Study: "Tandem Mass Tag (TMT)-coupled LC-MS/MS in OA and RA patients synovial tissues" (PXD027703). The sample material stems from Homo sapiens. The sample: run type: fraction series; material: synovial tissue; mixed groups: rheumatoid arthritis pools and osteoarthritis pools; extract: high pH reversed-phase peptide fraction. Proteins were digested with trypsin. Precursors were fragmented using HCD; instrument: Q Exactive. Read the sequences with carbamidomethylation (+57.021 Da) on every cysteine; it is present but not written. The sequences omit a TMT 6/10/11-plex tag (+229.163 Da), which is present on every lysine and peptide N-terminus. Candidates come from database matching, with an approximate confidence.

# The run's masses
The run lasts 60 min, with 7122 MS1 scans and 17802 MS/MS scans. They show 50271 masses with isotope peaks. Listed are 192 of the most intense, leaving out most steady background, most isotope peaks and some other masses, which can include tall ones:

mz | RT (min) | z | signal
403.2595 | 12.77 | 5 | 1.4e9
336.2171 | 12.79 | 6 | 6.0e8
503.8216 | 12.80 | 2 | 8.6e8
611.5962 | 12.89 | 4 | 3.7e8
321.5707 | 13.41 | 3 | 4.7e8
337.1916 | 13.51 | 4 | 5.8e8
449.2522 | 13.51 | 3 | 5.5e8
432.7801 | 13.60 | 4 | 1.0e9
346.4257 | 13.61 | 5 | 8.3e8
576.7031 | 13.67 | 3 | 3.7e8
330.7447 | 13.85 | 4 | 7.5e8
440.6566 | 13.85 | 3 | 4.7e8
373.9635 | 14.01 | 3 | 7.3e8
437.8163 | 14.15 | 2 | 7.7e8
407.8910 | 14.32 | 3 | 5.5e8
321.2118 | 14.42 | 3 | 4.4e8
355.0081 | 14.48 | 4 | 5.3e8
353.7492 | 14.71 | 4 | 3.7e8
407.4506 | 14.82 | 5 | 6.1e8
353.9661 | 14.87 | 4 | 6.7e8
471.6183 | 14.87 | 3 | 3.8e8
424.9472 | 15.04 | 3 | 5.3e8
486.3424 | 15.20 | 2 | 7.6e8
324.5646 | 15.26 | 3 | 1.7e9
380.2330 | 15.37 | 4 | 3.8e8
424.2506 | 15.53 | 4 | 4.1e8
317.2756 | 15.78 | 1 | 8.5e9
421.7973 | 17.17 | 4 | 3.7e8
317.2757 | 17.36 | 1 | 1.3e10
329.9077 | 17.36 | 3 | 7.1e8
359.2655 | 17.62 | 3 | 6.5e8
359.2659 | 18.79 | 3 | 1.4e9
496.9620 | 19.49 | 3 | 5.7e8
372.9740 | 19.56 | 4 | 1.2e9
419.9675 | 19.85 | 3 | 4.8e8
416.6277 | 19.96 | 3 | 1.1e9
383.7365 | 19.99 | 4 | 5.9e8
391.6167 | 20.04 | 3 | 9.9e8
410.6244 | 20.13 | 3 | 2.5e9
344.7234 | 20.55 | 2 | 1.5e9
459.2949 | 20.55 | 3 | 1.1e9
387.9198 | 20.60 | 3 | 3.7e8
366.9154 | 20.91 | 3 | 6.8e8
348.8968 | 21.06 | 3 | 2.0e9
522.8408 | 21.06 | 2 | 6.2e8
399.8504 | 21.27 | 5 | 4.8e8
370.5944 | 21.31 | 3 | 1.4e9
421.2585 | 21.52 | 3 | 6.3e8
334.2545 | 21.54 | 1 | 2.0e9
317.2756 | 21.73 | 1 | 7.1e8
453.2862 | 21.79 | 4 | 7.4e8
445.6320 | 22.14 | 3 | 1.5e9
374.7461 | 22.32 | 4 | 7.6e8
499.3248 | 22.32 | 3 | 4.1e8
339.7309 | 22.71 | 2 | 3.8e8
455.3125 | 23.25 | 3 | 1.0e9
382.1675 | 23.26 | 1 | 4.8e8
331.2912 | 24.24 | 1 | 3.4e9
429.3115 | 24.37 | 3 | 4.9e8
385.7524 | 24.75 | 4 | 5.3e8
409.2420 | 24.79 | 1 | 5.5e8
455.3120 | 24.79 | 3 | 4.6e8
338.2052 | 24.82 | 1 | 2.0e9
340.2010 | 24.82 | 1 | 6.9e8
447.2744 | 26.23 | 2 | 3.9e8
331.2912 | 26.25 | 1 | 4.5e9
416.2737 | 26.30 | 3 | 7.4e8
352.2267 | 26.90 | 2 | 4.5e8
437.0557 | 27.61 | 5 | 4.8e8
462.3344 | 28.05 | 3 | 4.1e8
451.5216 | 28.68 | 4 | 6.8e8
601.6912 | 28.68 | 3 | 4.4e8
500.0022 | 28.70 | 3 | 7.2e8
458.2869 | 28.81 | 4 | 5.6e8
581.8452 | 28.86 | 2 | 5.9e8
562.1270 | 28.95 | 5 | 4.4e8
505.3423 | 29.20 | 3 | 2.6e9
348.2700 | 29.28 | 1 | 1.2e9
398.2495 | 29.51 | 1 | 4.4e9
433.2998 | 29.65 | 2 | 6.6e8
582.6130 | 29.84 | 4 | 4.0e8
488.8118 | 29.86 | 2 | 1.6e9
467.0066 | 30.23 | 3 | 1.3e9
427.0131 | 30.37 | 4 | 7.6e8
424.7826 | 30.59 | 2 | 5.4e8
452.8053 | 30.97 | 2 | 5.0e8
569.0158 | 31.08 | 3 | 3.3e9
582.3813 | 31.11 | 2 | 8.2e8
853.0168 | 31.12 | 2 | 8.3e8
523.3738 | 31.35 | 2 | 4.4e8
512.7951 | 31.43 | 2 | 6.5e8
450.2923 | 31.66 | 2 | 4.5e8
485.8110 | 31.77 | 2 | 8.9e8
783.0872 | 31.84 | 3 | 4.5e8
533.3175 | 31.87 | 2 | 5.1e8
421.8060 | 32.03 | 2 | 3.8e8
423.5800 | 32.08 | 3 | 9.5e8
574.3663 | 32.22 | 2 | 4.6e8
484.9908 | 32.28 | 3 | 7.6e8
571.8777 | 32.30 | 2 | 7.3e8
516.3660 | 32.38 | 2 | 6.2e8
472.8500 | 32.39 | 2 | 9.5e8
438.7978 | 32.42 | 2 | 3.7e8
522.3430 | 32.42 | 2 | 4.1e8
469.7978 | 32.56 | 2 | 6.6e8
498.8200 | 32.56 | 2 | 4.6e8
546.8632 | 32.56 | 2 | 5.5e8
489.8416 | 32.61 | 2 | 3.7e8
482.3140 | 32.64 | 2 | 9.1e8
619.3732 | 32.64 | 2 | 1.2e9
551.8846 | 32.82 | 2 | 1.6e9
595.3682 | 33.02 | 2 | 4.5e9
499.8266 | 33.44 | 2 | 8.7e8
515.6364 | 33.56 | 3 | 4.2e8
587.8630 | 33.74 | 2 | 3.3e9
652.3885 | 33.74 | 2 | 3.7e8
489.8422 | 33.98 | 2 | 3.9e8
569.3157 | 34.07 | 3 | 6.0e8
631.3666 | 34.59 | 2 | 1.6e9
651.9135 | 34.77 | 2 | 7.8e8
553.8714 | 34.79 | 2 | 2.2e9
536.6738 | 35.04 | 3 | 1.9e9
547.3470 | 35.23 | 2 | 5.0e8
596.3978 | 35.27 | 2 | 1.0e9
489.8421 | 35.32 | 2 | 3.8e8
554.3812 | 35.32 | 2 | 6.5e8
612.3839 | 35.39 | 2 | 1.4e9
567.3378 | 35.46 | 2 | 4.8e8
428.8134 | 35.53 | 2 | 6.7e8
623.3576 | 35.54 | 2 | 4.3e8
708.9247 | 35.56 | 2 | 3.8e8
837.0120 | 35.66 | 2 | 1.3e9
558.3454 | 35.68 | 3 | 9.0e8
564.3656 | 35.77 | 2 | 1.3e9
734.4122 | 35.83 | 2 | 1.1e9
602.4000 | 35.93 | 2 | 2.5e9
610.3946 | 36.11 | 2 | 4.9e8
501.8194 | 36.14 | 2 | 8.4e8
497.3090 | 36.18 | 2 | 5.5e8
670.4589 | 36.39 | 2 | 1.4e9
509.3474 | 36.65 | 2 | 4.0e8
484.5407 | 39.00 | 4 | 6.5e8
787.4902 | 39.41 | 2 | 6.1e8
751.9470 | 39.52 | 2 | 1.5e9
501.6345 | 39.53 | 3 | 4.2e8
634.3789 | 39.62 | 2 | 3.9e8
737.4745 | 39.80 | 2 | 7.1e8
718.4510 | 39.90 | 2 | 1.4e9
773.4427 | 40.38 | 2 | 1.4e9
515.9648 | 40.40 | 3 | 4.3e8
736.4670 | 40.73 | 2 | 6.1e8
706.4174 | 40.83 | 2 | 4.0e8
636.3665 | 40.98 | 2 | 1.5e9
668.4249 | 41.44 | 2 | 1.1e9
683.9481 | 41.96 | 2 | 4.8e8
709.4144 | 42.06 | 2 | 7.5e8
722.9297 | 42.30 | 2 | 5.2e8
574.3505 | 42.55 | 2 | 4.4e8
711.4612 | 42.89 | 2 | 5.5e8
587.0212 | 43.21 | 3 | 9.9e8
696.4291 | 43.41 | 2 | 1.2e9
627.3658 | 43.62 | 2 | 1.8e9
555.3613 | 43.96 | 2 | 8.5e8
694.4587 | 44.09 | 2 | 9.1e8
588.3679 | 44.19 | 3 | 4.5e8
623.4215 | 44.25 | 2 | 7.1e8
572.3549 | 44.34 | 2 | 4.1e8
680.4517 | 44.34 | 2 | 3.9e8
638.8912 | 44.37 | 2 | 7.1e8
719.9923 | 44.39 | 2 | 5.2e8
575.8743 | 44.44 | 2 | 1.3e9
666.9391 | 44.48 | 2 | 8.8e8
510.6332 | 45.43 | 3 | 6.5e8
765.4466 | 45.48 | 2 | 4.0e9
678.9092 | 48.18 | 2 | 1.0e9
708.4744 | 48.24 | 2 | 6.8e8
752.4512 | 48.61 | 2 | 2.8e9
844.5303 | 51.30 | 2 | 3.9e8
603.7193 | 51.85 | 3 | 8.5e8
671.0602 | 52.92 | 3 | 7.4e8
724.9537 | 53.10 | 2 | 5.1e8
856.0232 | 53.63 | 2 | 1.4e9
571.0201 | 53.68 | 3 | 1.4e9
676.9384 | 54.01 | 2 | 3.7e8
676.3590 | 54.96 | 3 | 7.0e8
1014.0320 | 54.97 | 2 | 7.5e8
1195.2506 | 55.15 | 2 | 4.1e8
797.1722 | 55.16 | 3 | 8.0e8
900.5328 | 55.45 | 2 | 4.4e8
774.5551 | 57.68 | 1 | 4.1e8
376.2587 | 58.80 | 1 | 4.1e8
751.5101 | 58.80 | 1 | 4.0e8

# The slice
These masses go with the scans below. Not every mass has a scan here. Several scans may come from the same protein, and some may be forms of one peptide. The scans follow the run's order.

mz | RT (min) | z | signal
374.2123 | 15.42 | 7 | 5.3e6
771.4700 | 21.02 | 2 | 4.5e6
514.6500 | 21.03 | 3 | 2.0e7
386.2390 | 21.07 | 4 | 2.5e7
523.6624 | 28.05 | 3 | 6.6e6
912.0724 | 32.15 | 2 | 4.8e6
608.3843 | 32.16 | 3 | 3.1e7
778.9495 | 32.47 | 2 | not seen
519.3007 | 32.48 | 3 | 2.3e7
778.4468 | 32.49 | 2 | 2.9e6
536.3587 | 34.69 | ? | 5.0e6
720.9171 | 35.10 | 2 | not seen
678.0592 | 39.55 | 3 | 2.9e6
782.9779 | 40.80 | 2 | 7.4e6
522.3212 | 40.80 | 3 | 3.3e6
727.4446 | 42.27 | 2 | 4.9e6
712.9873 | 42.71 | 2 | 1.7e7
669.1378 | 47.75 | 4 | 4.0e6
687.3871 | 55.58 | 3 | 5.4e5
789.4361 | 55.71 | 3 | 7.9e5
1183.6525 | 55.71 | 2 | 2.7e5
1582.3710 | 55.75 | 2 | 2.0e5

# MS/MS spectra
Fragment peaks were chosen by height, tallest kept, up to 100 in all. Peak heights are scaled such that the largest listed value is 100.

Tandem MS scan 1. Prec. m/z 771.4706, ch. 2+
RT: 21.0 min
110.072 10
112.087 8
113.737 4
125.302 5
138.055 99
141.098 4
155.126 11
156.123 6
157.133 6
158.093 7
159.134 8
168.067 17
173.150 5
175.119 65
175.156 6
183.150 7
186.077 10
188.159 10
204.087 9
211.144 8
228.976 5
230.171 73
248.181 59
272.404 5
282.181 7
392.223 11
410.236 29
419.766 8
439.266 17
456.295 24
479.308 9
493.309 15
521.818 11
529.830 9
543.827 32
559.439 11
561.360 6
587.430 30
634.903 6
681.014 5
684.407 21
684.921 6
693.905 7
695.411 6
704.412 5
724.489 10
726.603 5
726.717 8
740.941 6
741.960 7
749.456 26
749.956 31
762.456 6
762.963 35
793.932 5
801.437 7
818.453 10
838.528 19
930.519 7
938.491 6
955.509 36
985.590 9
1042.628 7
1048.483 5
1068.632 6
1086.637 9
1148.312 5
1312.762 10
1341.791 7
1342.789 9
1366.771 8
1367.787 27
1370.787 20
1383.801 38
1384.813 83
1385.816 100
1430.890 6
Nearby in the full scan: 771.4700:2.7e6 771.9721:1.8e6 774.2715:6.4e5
Fragment assignments: y1 at 175.119; y4 at 456.295; y6 at 704.412; y7 at 818.453; y8 at 955.509; b1 at 587.430; b2 at 724.489; b3 at 838.528; b4 at 985.590; b4++ at 493.309; b5 at 1086.637; b5++ at 543.827; b8++ at 684.407; y1-NH3 at 158.093; y4-NH3 at 439.266; y7-NH3 at 801.437; y8-NH3 at 938.491; b5-H2O at 1068.632; a1 at 559.439; prec-H2O++ at 762.456; prec-NH3++ at 762.963; internal-PLA at 282.181; imm. H at 110.072; imm. R-NH3 at 112.087; cleaved tag at 230.171
Top hit: KHNFTPLAR
Confidence: confident
Source protein: 3-ketoacyl-CoA thiolase, mitochondrial (ACAA2, P42765)

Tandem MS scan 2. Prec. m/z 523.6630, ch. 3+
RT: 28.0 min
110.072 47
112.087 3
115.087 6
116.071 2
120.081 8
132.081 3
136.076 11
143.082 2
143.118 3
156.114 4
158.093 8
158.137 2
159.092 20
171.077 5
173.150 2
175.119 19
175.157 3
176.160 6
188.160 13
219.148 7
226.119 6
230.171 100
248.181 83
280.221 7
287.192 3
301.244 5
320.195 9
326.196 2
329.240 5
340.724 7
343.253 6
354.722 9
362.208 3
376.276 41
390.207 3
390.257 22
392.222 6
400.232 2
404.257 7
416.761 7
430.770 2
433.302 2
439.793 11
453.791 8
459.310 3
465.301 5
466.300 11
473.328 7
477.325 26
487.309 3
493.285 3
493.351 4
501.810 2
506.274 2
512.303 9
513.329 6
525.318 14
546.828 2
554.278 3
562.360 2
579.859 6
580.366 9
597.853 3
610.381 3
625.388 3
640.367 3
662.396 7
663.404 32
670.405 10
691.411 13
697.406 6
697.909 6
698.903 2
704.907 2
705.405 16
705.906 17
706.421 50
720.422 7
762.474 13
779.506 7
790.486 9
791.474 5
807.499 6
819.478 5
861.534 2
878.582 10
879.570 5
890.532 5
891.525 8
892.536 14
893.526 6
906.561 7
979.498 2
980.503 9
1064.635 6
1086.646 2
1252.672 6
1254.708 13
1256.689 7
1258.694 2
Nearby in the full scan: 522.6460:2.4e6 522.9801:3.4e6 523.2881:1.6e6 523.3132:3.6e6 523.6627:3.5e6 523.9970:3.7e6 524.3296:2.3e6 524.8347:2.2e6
Fragment assignments: y1 at 376.276; y2 at 477.325; y3 at 663.404; y4 at 762.474; y5 at 861.534; y7 at 1086.646; b3 at 580.366; b4++ at 354.722; b5 at 807.499; b5++ at 404.257; b6 at 906.561; b6++ at 453.791; b7++ at 546.828; y2-H2O at 459.310; b2-NH3 at 466.300; b3-H2O at 562.360; b4-NH3 at 691.411; b5-NH3 at 790.486; a5 at 779.506; a6 at 878.582; imm. R-NH3 at 112.087; imm. W at 159.092; cleaved tag at 230.171
Top hit: PRPQVVWTK
Confidence: confident
Source protein: Myosin-binding protein C, fast-type (MYBPC2, Q14324)

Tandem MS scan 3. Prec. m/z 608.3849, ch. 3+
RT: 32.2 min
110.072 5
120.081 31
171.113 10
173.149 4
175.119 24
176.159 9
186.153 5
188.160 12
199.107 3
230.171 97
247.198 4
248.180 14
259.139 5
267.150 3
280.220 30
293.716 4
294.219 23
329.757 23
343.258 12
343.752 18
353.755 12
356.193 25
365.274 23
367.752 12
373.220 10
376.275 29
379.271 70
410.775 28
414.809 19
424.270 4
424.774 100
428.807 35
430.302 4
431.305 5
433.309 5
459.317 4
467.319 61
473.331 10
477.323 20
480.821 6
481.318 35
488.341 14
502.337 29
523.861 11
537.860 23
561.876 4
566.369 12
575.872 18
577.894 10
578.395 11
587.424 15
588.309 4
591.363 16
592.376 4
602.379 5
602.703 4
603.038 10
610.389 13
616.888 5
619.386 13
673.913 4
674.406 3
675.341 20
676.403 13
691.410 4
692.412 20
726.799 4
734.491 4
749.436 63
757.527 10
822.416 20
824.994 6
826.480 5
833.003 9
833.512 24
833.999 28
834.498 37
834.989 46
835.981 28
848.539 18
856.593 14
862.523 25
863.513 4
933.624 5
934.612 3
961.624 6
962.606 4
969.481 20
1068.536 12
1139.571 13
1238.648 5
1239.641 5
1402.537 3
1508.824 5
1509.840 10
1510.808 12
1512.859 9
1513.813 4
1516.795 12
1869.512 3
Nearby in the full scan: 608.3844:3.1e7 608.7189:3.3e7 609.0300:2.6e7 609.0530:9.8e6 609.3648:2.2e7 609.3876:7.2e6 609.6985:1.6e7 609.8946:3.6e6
Fragment assignments: y1 at 376.275; y2 at 477.323; y3 at 591.363; y4 at 692.412; y5 at 749.436; y6 at 862.523; b1 at 587.424; b1++ at 294.219; b2 at 734.491; b2++ at 367.752; b3 at 848.539; b3++ at 424.774; b4 at 961.624; b4++ at 481.318; b5++ at 537.860; b6++ at 566.369; b7++ at 616.888; b8++ at 673.913; y2-H2O at 459.317; y4-H2O at 674.406; a4 at 933.624; prec-H2O+++ at 602.379; prec-NH3+++ at 602.703; imm. F at 120.081; cleaved tag at 230.171
Top hit: KFNILGTNTK
Confidence: confident
Source protein: Signal transducer and activator of transcription 3 (STAT3, P40763)

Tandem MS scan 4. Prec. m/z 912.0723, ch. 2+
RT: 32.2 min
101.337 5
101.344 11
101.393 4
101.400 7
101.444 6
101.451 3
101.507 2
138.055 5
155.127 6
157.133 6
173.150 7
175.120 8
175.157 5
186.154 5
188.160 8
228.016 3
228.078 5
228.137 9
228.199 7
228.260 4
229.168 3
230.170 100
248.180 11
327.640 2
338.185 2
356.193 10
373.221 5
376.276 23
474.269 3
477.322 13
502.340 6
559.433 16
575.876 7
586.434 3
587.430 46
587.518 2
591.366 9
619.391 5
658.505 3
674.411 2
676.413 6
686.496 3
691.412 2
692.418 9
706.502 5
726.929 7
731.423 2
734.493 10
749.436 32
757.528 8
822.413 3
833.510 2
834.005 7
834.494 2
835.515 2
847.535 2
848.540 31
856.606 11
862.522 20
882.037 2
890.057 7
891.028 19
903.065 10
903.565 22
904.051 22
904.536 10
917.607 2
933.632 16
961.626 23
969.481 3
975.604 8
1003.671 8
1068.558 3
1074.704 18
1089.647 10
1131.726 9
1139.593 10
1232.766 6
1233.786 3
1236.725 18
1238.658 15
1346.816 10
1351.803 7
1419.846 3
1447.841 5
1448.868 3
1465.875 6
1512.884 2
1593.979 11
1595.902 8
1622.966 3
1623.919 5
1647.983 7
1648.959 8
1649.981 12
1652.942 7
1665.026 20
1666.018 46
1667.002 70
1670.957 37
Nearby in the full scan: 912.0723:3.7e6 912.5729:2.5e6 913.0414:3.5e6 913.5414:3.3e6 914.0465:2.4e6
Same neutral mass as scan 3, in a different charge state and at about the same time. Recurring here: that scan's b3, b4, y1, y2, y3, y4, y5 and y6.
Fragment assignments: y1 at 376.276; y2 at 477.322; y3 at 591.366; y4 at 692.418; y5 at 749.436; y6 at 862.522; y7 at 975.604; y8 at 1089.647; y9 at 1236.725; b1 at 587.430; b2 at 734.493; b3 at 848.540; b4 at 961.626; b5 at 1074.704; b6 at 1131.726; b7 at 1232.766; b8 at 1346.816; b9 at 1447.841; y4-H2O at 674.411; y5-H2O at 731.423; a1 at 559.433; a2 at 706.502; a4 at 933.632; prec-H2O++ at 903.065; prec-NH3++ at 903.565; cleaved tag at 230.170
Top hit: KFNILGTNTK
Confidence: confident
Source protein: Signal transducer and activator of transcription 3 (STAT3, P40763)

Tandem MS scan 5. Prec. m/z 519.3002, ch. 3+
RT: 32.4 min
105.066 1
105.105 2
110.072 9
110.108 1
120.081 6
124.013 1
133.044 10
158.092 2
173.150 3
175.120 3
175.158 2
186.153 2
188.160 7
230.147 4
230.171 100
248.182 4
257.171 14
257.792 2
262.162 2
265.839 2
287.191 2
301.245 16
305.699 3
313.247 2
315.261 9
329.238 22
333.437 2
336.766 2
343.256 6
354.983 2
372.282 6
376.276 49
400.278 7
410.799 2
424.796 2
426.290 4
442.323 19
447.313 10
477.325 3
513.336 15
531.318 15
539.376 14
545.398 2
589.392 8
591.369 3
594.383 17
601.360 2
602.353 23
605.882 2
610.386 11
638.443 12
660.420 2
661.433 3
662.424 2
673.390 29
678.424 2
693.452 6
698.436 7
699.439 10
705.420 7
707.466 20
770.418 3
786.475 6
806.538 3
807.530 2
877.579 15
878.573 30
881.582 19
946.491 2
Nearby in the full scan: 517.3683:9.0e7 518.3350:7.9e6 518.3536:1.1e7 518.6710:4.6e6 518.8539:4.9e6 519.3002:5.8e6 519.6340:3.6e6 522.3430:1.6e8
Fragment assignments: y1 at 376.276; y2 at 513.336; y2++ at 257.171; y3 at 610.386; y3++ at 305.699; y4 at 770.418; b1 at 287.191; b2 at 400.278; b3 at 531.318; b4 at 602.353; b5 at 673.390; b6 at 786.475; a2 at 372.282; imm. H at 110.072; imm. C(cam) at 133.044; cleaved tag at 230.171
Top hit: GLMAALCPHK
Confidence: confident
Source protein: Monocyte differentiation antigen CD14 (CD14, P08571)

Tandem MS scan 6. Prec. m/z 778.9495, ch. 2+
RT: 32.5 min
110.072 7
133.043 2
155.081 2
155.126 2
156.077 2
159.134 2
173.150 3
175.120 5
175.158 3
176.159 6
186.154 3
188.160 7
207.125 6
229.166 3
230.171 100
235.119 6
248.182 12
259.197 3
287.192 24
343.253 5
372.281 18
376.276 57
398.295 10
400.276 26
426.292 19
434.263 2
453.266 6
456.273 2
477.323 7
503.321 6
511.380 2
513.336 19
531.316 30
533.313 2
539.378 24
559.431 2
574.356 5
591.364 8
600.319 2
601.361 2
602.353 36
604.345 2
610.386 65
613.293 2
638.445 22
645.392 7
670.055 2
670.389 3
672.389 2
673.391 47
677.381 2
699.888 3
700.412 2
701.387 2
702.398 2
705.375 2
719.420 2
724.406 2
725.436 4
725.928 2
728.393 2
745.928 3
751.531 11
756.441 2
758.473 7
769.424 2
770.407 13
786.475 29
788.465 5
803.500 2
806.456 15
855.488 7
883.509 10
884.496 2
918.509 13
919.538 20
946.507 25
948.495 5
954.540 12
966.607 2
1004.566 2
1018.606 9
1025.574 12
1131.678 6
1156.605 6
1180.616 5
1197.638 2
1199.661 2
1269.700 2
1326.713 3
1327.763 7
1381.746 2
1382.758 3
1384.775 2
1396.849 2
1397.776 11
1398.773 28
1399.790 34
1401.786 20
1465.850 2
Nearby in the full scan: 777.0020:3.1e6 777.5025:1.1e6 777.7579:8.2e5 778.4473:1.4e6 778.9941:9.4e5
Fragment assignments: y1 at 376.276; y2 at 513.336; y3 at 610.386; y5 at 883.509; y6 at 954.540; y7 at 1025.574; y9 at 1269.700; b1 at 287.192; b2 at 400.276; b3 at 531.316; b4 at 602.353; b5 at 673.391; b6 at 786.475; b7 at 946.507; b9 at 1180.616; a1 at 259.197; a2 at 372.281; a3 at 503.321; a4 at 574.356; a5 at 645.392; a7 at 918.509; internal-PH-CO at 207.125; internal-PH at 235.119; imm. H at 110.072; imm. C(cam) at 133.043; cleaved tag at 230.171
Top hit: GLMAALCPHK as its M+1 isotope
Confidence: confident
Source protein: Monocyte differentiation antigen CD14 (CD14, P08571)

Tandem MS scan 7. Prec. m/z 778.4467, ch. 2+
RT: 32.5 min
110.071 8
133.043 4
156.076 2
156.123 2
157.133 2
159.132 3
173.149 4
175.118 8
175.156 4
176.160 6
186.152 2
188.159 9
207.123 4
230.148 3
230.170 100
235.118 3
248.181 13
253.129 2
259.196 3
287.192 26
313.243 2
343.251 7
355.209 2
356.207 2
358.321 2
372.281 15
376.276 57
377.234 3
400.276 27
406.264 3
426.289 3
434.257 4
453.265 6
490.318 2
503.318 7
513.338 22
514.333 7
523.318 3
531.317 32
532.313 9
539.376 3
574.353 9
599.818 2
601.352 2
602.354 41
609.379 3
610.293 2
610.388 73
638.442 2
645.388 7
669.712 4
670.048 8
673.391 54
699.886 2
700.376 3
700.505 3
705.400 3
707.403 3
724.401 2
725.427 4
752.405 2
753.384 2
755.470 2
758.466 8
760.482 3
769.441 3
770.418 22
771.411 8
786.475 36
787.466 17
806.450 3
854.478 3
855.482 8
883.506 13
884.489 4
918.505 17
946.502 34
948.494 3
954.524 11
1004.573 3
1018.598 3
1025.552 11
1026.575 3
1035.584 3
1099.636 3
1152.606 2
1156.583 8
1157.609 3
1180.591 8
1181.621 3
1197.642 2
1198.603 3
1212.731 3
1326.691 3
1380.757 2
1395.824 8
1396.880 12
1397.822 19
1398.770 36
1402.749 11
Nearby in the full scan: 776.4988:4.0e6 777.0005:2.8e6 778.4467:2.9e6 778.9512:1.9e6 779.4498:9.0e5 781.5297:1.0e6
The same neutral mass as scan 5, in a different charge state and at about the same time. Recurring here: scan 5's b3, b4, b5, b6, y1, y2, y3 and y4.
Fragment assignments: y1 at 376.276; y2 at 513.338; y3 at 610.388; y4 at 770.418; y5 at 883.506; b1 at 287.192; b2 at 400.276; b3 at 531.317; b4 at 602.354; b5 at 673.391; b6 at 786.475; b7 at 946.502; y4-H2O at 752.405; b8-H2O at 1025.552; a1 at 259.196; a2 at 372.281; a3 at 503.318; a7 at 918.505; prec-H2O++ at 769.441; internal-PH-CO at 207.123; internal-PH at 235.118; imm. H at 110.071; imm. C(cam) at 133.043; cleaved tag at 230.170
Top hit: GLMAALCPHK
Confidence: confident
Source protein: Monocyte differentiation antigen CD14 (CD14, P08571)

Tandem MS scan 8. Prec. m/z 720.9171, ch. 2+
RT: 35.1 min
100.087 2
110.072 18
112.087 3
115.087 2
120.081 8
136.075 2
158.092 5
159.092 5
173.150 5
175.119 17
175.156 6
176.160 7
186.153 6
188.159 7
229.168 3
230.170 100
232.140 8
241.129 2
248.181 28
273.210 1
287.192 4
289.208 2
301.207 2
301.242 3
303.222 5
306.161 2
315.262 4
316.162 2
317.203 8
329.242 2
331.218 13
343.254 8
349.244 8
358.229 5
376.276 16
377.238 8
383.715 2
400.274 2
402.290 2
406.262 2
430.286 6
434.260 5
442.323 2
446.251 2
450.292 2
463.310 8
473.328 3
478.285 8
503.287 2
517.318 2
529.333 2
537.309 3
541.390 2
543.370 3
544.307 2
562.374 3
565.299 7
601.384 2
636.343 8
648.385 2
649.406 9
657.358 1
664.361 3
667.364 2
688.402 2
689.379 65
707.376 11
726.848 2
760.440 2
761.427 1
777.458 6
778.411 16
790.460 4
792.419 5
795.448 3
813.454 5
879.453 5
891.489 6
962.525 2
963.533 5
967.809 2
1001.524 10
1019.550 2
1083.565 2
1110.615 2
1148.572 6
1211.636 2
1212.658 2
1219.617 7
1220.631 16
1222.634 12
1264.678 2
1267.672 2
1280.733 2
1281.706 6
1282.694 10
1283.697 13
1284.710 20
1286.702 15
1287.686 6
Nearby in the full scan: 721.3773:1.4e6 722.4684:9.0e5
Fragment assignments: y1 at 376.276; y2 at 463.310; y3 at 562.374; y4 at 649.406; y5 at 777.458; y6 at 963.533; y7 at 1110.615; b1 at 331.218; b2 at 478.285; b3 at 664.361; b4 at 792.419; b5 at 879.453; y5-NH3 at 760.440; a1 at 303.222; a2 at 450.292; imm. F at 120.081; imm. W at 159.092; cleaved tag at 230.170
Top hit: TFWQSVSK
Confidence: probable
Source protein: F-box only protein 4 (FBXO4, Q9UKT5)

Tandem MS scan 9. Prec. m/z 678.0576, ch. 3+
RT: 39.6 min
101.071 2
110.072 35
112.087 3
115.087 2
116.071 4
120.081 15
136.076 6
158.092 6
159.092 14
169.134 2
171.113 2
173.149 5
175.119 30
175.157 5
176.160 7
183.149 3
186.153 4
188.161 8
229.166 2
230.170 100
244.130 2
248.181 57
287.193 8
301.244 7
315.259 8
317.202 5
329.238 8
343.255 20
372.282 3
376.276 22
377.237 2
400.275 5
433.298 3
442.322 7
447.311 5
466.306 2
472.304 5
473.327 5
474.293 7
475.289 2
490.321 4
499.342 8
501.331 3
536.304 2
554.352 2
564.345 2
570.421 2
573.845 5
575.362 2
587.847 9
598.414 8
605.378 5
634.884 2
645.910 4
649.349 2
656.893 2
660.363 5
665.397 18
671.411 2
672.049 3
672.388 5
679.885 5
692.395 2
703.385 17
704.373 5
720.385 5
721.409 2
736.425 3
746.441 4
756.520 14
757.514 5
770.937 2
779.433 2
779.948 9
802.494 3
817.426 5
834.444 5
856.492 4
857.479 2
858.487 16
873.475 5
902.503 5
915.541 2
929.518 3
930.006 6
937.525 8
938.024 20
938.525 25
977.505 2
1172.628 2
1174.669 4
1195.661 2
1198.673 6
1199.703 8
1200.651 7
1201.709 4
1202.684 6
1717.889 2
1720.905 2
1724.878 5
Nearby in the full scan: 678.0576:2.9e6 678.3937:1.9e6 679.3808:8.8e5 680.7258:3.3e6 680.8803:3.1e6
Fragment assignments: y1 at 175.119; y7 at 858.487; y9++ at 665.397; y13++ at 873.475; b1 at 287.193; b2 at 400.275; b3 at 501.331; b5 at 703.385; b6 at 817.426; b7 at 1174.669; b7++ at 587.847; b9++ at 679.885; b10++ at 736.425; b11++ at 779.948; b13++ at 929.518; y1-NH3 at 158.092; y9-NH3++ at 656.893; b11-H2O++ at 770.937; a2 at 372.282; a3 at 473.327; prec-H2O+++ at 672.049; prec-NH3+++ at 672.388; imm. R-NH3 at 112.087; imm. W at 159.092; cleaved tag at 230.170
Top hit: GLTSDNKPSLSWLR
Confidence: confident
Source protein: Rho GTPase-activating protein 1 (ARHGAP1, Q07960)

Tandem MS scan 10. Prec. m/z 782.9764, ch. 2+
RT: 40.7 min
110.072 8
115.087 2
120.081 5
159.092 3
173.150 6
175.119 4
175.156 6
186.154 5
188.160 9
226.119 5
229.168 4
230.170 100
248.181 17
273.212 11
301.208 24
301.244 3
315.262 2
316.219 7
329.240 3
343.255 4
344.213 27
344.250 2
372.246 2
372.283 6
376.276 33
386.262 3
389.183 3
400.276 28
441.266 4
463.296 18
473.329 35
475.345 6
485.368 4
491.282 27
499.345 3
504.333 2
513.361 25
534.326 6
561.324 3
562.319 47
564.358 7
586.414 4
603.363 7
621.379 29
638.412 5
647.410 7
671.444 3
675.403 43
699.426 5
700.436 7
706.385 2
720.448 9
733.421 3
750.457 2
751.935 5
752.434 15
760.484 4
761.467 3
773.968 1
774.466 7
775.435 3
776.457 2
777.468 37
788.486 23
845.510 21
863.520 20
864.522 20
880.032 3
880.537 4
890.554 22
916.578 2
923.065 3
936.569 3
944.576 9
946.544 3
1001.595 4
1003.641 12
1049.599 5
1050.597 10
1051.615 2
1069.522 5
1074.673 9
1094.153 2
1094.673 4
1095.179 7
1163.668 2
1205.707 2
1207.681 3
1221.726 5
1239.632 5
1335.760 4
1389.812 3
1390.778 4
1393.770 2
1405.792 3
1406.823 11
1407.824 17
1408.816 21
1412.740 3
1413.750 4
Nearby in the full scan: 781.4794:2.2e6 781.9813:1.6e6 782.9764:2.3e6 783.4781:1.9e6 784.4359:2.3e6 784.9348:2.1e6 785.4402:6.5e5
Fragment assignments: y1 at 376.276; y3 at 564.358; y4 at 621.379; y5 at 720.448; y6 at 777.468; y7 at 890.554; y8 at 1003.641; y9 at 1074.673; b1 at 344.213; b2 at 491.282; b3 at 562.319; b4 at 675.403; b5 at 788.486; b6 at 845.510; b7 at 944.576; b8 at 1001.595; y4-H2O at 603.363; a1 at 316.219; a3 at 534.326; a4 at 647.410; a7 at 916.578; prec-H2O++ at 773.968; prec-NH3++ at 774.466; imm. F at 120.081; cleaved tag at 230.170
Top hit: NFALLGVGTSK
Confidence: confident
Source protein: Ubiquitin-like modifier-activating enzyme 6 (UBA6, A0AVT1)
Apparently also in the isolation window: AVIWPQYVK (2+, m/z 781.48): b2 at 400.276; y2 at 475.345; b3 at 513.361; y3 at 638.412; y5 at 863.520; y6 at 1049.599

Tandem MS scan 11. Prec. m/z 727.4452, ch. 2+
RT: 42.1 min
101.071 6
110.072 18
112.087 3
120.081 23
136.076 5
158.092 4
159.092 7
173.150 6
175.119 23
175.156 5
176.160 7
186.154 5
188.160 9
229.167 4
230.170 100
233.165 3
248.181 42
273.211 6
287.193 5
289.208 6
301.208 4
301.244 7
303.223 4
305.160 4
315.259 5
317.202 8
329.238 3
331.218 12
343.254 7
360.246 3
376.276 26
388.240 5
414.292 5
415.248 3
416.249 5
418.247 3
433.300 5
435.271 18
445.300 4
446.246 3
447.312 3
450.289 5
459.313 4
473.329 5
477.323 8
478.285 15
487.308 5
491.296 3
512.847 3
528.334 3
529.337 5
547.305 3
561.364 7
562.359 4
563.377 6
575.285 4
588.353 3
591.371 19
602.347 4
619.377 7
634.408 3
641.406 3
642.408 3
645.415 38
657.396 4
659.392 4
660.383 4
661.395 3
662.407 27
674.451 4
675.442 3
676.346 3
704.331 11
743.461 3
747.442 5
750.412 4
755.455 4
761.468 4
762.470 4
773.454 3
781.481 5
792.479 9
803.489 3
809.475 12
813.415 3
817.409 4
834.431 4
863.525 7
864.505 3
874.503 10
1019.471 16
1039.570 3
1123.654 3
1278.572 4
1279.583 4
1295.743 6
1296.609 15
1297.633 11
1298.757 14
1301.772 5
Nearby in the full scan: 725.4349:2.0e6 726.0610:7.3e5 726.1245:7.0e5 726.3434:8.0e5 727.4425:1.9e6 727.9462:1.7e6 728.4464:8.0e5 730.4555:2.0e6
Fragment assignments: y1 at 376.276; y2 at 477.323; y4 at 645.415; y5 at 792.479; y6 at 863.525; b1 at 331.218; b2 at 478.285; b3 at 591.371; b4 at 662.407; b5 at 809.475; y2-H2O at 459.313; a1 at 303.223; a2 at 450.289; a3 at 563.377; a4 at 634.408; a5 at 781.481; imm. F at 120.081; cleaved tag at 230.170
Top hit: TFLAFPATK
Confidence: confident
Source protein: Hemoglobin subunit theta-1 (HBQ1, P09105) (or a close relative)

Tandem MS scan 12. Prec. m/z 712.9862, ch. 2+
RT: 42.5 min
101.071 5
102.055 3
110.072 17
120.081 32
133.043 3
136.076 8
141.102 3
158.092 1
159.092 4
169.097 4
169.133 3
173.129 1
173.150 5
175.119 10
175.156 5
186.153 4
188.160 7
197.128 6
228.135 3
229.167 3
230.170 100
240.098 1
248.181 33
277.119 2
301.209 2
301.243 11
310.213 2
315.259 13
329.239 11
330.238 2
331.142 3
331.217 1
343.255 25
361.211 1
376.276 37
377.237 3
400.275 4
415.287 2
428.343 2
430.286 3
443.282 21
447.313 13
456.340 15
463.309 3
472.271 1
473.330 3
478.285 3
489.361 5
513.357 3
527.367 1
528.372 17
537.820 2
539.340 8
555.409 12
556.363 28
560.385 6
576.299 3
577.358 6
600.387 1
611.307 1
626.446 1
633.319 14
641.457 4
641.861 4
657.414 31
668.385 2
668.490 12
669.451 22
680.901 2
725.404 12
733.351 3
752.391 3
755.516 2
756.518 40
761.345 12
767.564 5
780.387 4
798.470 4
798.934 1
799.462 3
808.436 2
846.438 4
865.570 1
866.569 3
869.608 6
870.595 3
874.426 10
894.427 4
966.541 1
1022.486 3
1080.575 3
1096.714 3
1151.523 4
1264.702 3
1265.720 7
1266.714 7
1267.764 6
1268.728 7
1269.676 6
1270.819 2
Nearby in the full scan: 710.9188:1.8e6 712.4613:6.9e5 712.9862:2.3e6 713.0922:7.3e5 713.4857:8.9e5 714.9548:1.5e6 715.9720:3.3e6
Fragment assignments: y1 at 376.276; y2 at 447.313; y4++ at 330.238; y5 at 756.518; y6 at 869.608; b1 at 329.239; b2 at 443.282; b3 at 556.363; b4 at 669.451; b6 at 865.570; y2-NH3 at 430.286; y4-H2O at 641.457; b3-NH3 at 539.340; a1 at 301.243; a2 at 415.287; a3 at 528.372; internal-IPV at 310.213; cleaved tag at 230.170
Top hit: VNIIPVIAK
Confidence: probable
Source protein: Septin-10 (SEPTIN10, Q9P0V9) (or a close relative)

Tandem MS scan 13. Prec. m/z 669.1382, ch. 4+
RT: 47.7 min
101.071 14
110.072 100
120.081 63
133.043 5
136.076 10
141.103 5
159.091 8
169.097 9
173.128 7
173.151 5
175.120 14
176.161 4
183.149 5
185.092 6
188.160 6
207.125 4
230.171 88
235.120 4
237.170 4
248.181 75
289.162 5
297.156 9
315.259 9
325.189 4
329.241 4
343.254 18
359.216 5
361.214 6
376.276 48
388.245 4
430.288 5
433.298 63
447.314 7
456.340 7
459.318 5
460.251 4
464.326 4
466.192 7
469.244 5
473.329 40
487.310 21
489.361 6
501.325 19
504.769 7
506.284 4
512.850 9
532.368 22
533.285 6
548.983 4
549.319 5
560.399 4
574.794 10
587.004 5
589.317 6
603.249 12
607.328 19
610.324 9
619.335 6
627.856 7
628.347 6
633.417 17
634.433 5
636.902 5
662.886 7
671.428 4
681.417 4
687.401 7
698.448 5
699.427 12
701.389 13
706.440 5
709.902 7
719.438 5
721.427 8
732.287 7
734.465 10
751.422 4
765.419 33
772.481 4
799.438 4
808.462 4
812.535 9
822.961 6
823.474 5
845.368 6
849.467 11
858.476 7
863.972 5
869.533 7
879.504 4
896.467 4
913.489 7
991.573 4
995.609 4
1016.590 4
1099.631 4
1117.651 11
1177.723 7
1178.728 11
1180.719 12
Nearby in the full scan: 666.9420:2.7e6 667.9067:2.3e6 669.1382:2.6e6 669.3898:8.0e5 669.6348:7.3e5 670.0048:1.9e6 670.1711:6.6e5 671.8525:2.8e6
Fragment assignments: y1 at 376.276; y2 at 433.298; y3 at 532.368; y4 at 633.417; y5 at 734.465; b2 at 388.245; b3 at 501.325; b5 at 699.427; b7 at 869.533; b8 at 1016.590; b9 at 1117.651; b10++ at 627.856; b11++ at 701.389; b12++ at 765.419; b14++ at 849.467; b15++ at 913.489; y5-NH3++ at 359.216; b5-H2O at 681.417; b9-H2O at 1099.631; a3 at 473.329; a5 at 671.428; internal-PA-CO at 141.103; internal-PA at 169.097; internal-QPA at 297.156; imm. Q at 101.071; imm. H at 110.072; imm. F at 120.081; cleaved tag at 230.171
Top hit: ASLPTLGFTHFQPAQLTTVGK as its M+1 isotope
Confidence: confident
Source protein: Adenylosuccinate lyase (ADSL, P30566)

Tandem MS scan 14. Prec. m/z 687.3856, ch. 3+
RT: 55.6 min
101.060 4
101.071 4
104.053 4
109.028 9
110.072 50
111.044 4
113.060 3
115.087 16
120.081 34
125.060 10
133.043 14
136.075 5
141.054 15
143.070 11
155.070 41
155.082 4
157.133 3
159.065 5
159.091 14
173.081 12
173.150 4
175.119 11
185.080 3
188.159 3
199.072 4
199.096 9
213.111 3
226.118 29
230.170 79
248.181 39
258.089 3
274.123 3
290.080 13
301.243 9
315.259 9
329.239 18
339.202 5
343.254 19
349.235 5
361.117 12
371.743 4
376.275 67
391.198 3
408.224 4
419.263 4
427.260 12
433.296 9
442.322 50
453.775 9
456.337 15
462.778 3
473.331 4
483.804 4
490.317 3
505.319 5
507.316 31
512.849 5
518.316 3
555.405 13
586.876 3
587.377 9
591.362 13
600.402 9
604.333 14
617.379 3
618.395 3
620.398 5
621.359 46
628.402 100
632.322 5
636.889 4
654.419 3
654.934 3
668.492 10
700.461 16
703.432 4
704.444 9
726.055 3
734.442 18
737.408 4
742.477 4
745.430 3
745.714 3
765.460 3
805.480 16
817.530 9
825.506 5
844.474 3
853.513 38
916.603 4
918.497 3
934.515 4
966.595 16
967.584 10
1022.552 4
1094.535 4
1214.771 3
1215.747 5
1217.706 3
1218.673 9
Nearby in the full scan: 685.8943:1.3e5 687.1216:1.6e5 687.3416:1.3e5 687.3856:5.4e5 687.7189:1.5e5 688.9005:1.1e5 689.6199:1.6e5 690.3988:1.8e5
Fragment assignments: y1 at 376.275; y2 at 507.316; y3 at 621.359; y4 at 734.442; y5 at 805.480; y6 at 934.515; b1 at 329.239; b2 at 442.322; b3 at 628.402; b5 at 853.513; b6 at 966.595; a1 at 301.243; a3 at 600.402; internal-PQL at 339.202; internal-CEA at 361.117; imm. Q at 101.071; imm. M at 104.053; imm. C(cam) at 133.043; imm. W at 159.091; cleaved tag at 230.170
Top hit: VLWPQLCEALNMK
Confidence: confident
Source protein: Signal transducer and activator of transcription 5A (STAT5A, P42229) (or a close relative)

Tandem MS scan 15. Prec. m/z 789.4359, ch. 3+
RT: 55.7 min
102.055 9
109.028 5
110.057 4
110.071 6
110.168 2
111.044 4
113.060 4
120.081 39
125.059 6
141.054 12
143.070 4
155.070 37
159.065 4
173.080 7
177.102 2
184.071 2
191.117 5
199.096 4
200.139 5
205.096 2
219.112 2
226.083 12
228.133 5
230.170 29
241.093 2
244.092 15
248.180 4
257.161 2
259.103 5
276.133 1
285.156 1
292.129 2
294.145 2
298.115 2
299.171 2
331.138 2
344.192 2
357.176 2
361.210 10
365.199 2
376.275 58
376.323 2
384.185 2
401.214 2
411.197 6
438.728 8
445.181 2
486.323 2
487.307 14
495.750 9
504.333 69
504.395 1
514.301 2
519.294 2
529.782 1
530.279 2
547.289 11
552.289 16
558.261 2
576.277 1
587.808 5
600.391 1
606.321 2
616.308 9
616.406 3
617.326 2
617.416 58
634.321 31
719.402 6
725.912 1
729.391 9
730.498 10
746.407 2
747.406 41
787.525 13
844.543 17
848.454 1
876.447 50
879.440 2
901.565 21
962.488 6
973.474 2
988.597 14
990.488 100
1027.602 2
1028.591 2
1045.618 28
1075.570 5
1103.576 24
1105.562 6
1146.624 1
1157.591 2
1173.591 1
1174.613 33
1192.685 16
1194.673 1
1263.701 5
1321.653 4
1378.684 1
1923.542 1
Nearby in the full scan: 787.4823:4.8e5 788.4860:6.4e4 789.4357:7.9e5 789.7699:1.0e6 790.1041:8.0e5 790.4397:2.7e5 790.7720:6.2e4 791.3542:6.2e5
Fragment assignments: y1 at 376.275; y2 at 504.333; y3 at 617.416; y4 at 730.498; y5 at 787.525; y6 at 844.543; y7 at 901.565; y8 at 988.597; y9 at 1045.618; y10 at 1192.685; b1 at 361.210; b2 at 547.289; b3 at 634.321; b4 at 747.406; b5 at 876.447; b6 at 990.488; b7 at 1103.576; b8 at 1174.613; y2-H2O at 486.323; y2-NH3 at 487.307; y3-NH3 at 600.391; y9-H2O at 1027.602; y9-NH3 at 1028.591; b3-H2O at 616.308; b4-H2O at 729.391; b8-NH3 at 1157.591; a2 at 519.294; a3 at 606.321; a5 at 848.454; internal-FG-CO at 177.102; internal-AF-CO at 191.117; internal-NI-CO at 200.139; internal-FG at 205.096; internal-AF at 219.112; internal-EN-H2O at 226.083; internal-NI at 228.133; internal-EN at 244.092; internal-GSGG at 259.103; internal-AFG at 276.133; internal-GGGL at 285.156; internal-FGS at 292.129; internal-NIA at 299.171; internal-IEN at 357.176; imm. E at 102.055; imm. F at 120.081; cleaved tag at 230.170
Top hit: MWSIENIAFGSGGGLLQK
Confidence: confident
Source protein: Nicotinamide phosphoribosyltransferase (NAMPT, P43490)

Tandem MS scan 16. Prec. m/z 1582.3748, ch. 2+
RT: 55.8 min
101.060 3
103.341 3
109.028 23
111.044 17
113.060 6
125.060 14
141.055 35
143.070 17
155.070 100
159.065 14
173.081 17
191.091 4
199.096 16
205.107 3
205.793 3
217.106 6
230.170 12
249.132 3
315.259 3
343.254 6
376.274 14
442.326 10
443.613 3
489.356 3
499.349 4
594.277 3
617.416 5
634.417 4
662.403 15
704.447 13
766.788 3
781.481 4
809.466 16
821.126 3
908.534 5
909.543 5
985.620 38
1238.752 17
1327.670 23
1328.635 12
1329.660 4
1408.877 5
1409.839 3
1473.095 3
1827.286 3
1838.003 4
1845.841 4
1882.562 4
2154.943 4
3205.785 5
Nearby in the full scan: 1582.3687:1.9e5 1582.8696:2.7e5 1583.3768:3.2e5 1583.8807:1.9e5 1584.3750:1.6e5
Fragment assignments: y1 at 376.274; y2 at 489.356; y4 at 617.416; y5 at 704.447; y8 at 985.620; y11 at 1238.752; y13 at 1408.877; b1 at 343.254; b2 at 442.326; b3 at 499.349; b4 at 662.403; b5 at 809.466; b6 at 908.534; b10 at 1327.670; a1 at 315.259; a5 at 781.481; cleaved tag at 230.170; b6 13C at 909.543
Top hit: IVGYFVSGCDPSIMGIGPVPAISGALK
Confidence: confident
Source protein: 3-ketoacyl-CoA thiolase, mitochondrial (ACAA2, P42765)

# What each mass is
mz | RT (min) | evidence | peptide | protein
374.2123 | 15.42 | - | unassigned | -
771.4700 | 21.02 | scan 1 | KHNFTPLAR | ACAA2
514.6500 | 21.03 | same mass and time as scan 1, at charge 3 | KHNFTPLAR | ACAA2
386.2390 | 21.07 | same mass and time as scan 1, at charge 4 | KHNFTPLAR | ACAA2
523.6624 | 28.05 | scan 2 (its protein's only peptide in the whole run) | PRPQVVWTK | MYBPC2 (rests on one peptide)
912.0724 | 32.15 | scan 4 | KFNILGTNTK | STAT3
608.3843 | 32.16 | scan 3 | KFNILGTNTK | STAT3
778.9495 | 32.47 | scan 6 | GLMAALCPHK as its M+1 isotope | CD14
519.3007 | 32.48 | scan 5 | GLMAALCPHK | CD14
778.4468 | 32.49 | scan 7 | GLMAALCPHK | CD14
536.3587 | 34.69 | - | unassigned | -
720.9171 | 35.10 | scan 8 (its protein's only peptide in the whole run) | TFWQSVSK | FBXO4 (rests on one peptide)
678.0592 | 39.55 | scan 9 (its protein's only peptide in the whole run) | GLTSDNKPSLSWLR | ARHGAP1 (rests on one peptide)
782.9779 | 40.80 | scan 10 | NFALLGVGTSK | UBA6
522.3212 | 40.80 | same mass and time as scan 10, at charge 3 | NFALLGVGTSK | UBA6
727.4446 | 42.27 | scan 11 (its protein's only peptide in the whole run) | TFLAFPATK | HBQ1 (or a close relative) (rests on one peptide)
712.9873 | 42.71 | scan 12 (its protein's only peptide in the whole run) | VNIIPVIAK | SEPTIN10 (or a close relative) (rests on one peptide)
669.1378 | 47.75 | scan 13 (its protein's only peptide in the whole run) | ASLPTLGFTHFQPAQLTTVGK as its M+1 isotope | ADSL (rests on one peptide)
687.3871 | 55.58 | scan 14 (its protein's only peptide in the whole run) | VLWPQLCEALNMK | STAT5A (or a close relative) (rests on one peptide)
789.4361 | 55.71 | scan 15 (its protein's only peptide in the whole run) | MWSIENIAFGSGGGLLQK | NAMPT (rests on one peptide)
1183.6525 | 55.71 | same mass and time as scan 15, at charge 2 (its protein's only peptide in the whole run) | MWSIENIAFGSGGGLLQK | NAMPT (rests on one peptide)
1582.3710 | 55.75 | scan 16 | IVGYFVSGCDPSIMGIGPVPAISGALK | ACAA2

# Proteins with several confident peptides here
- Scans 1 and 16: 2 peptides of 3-ketoacyl-CoA thiolase, mitochondrial (ACAA2, P42765). These scans cover residues 270-305 of its 397 residues.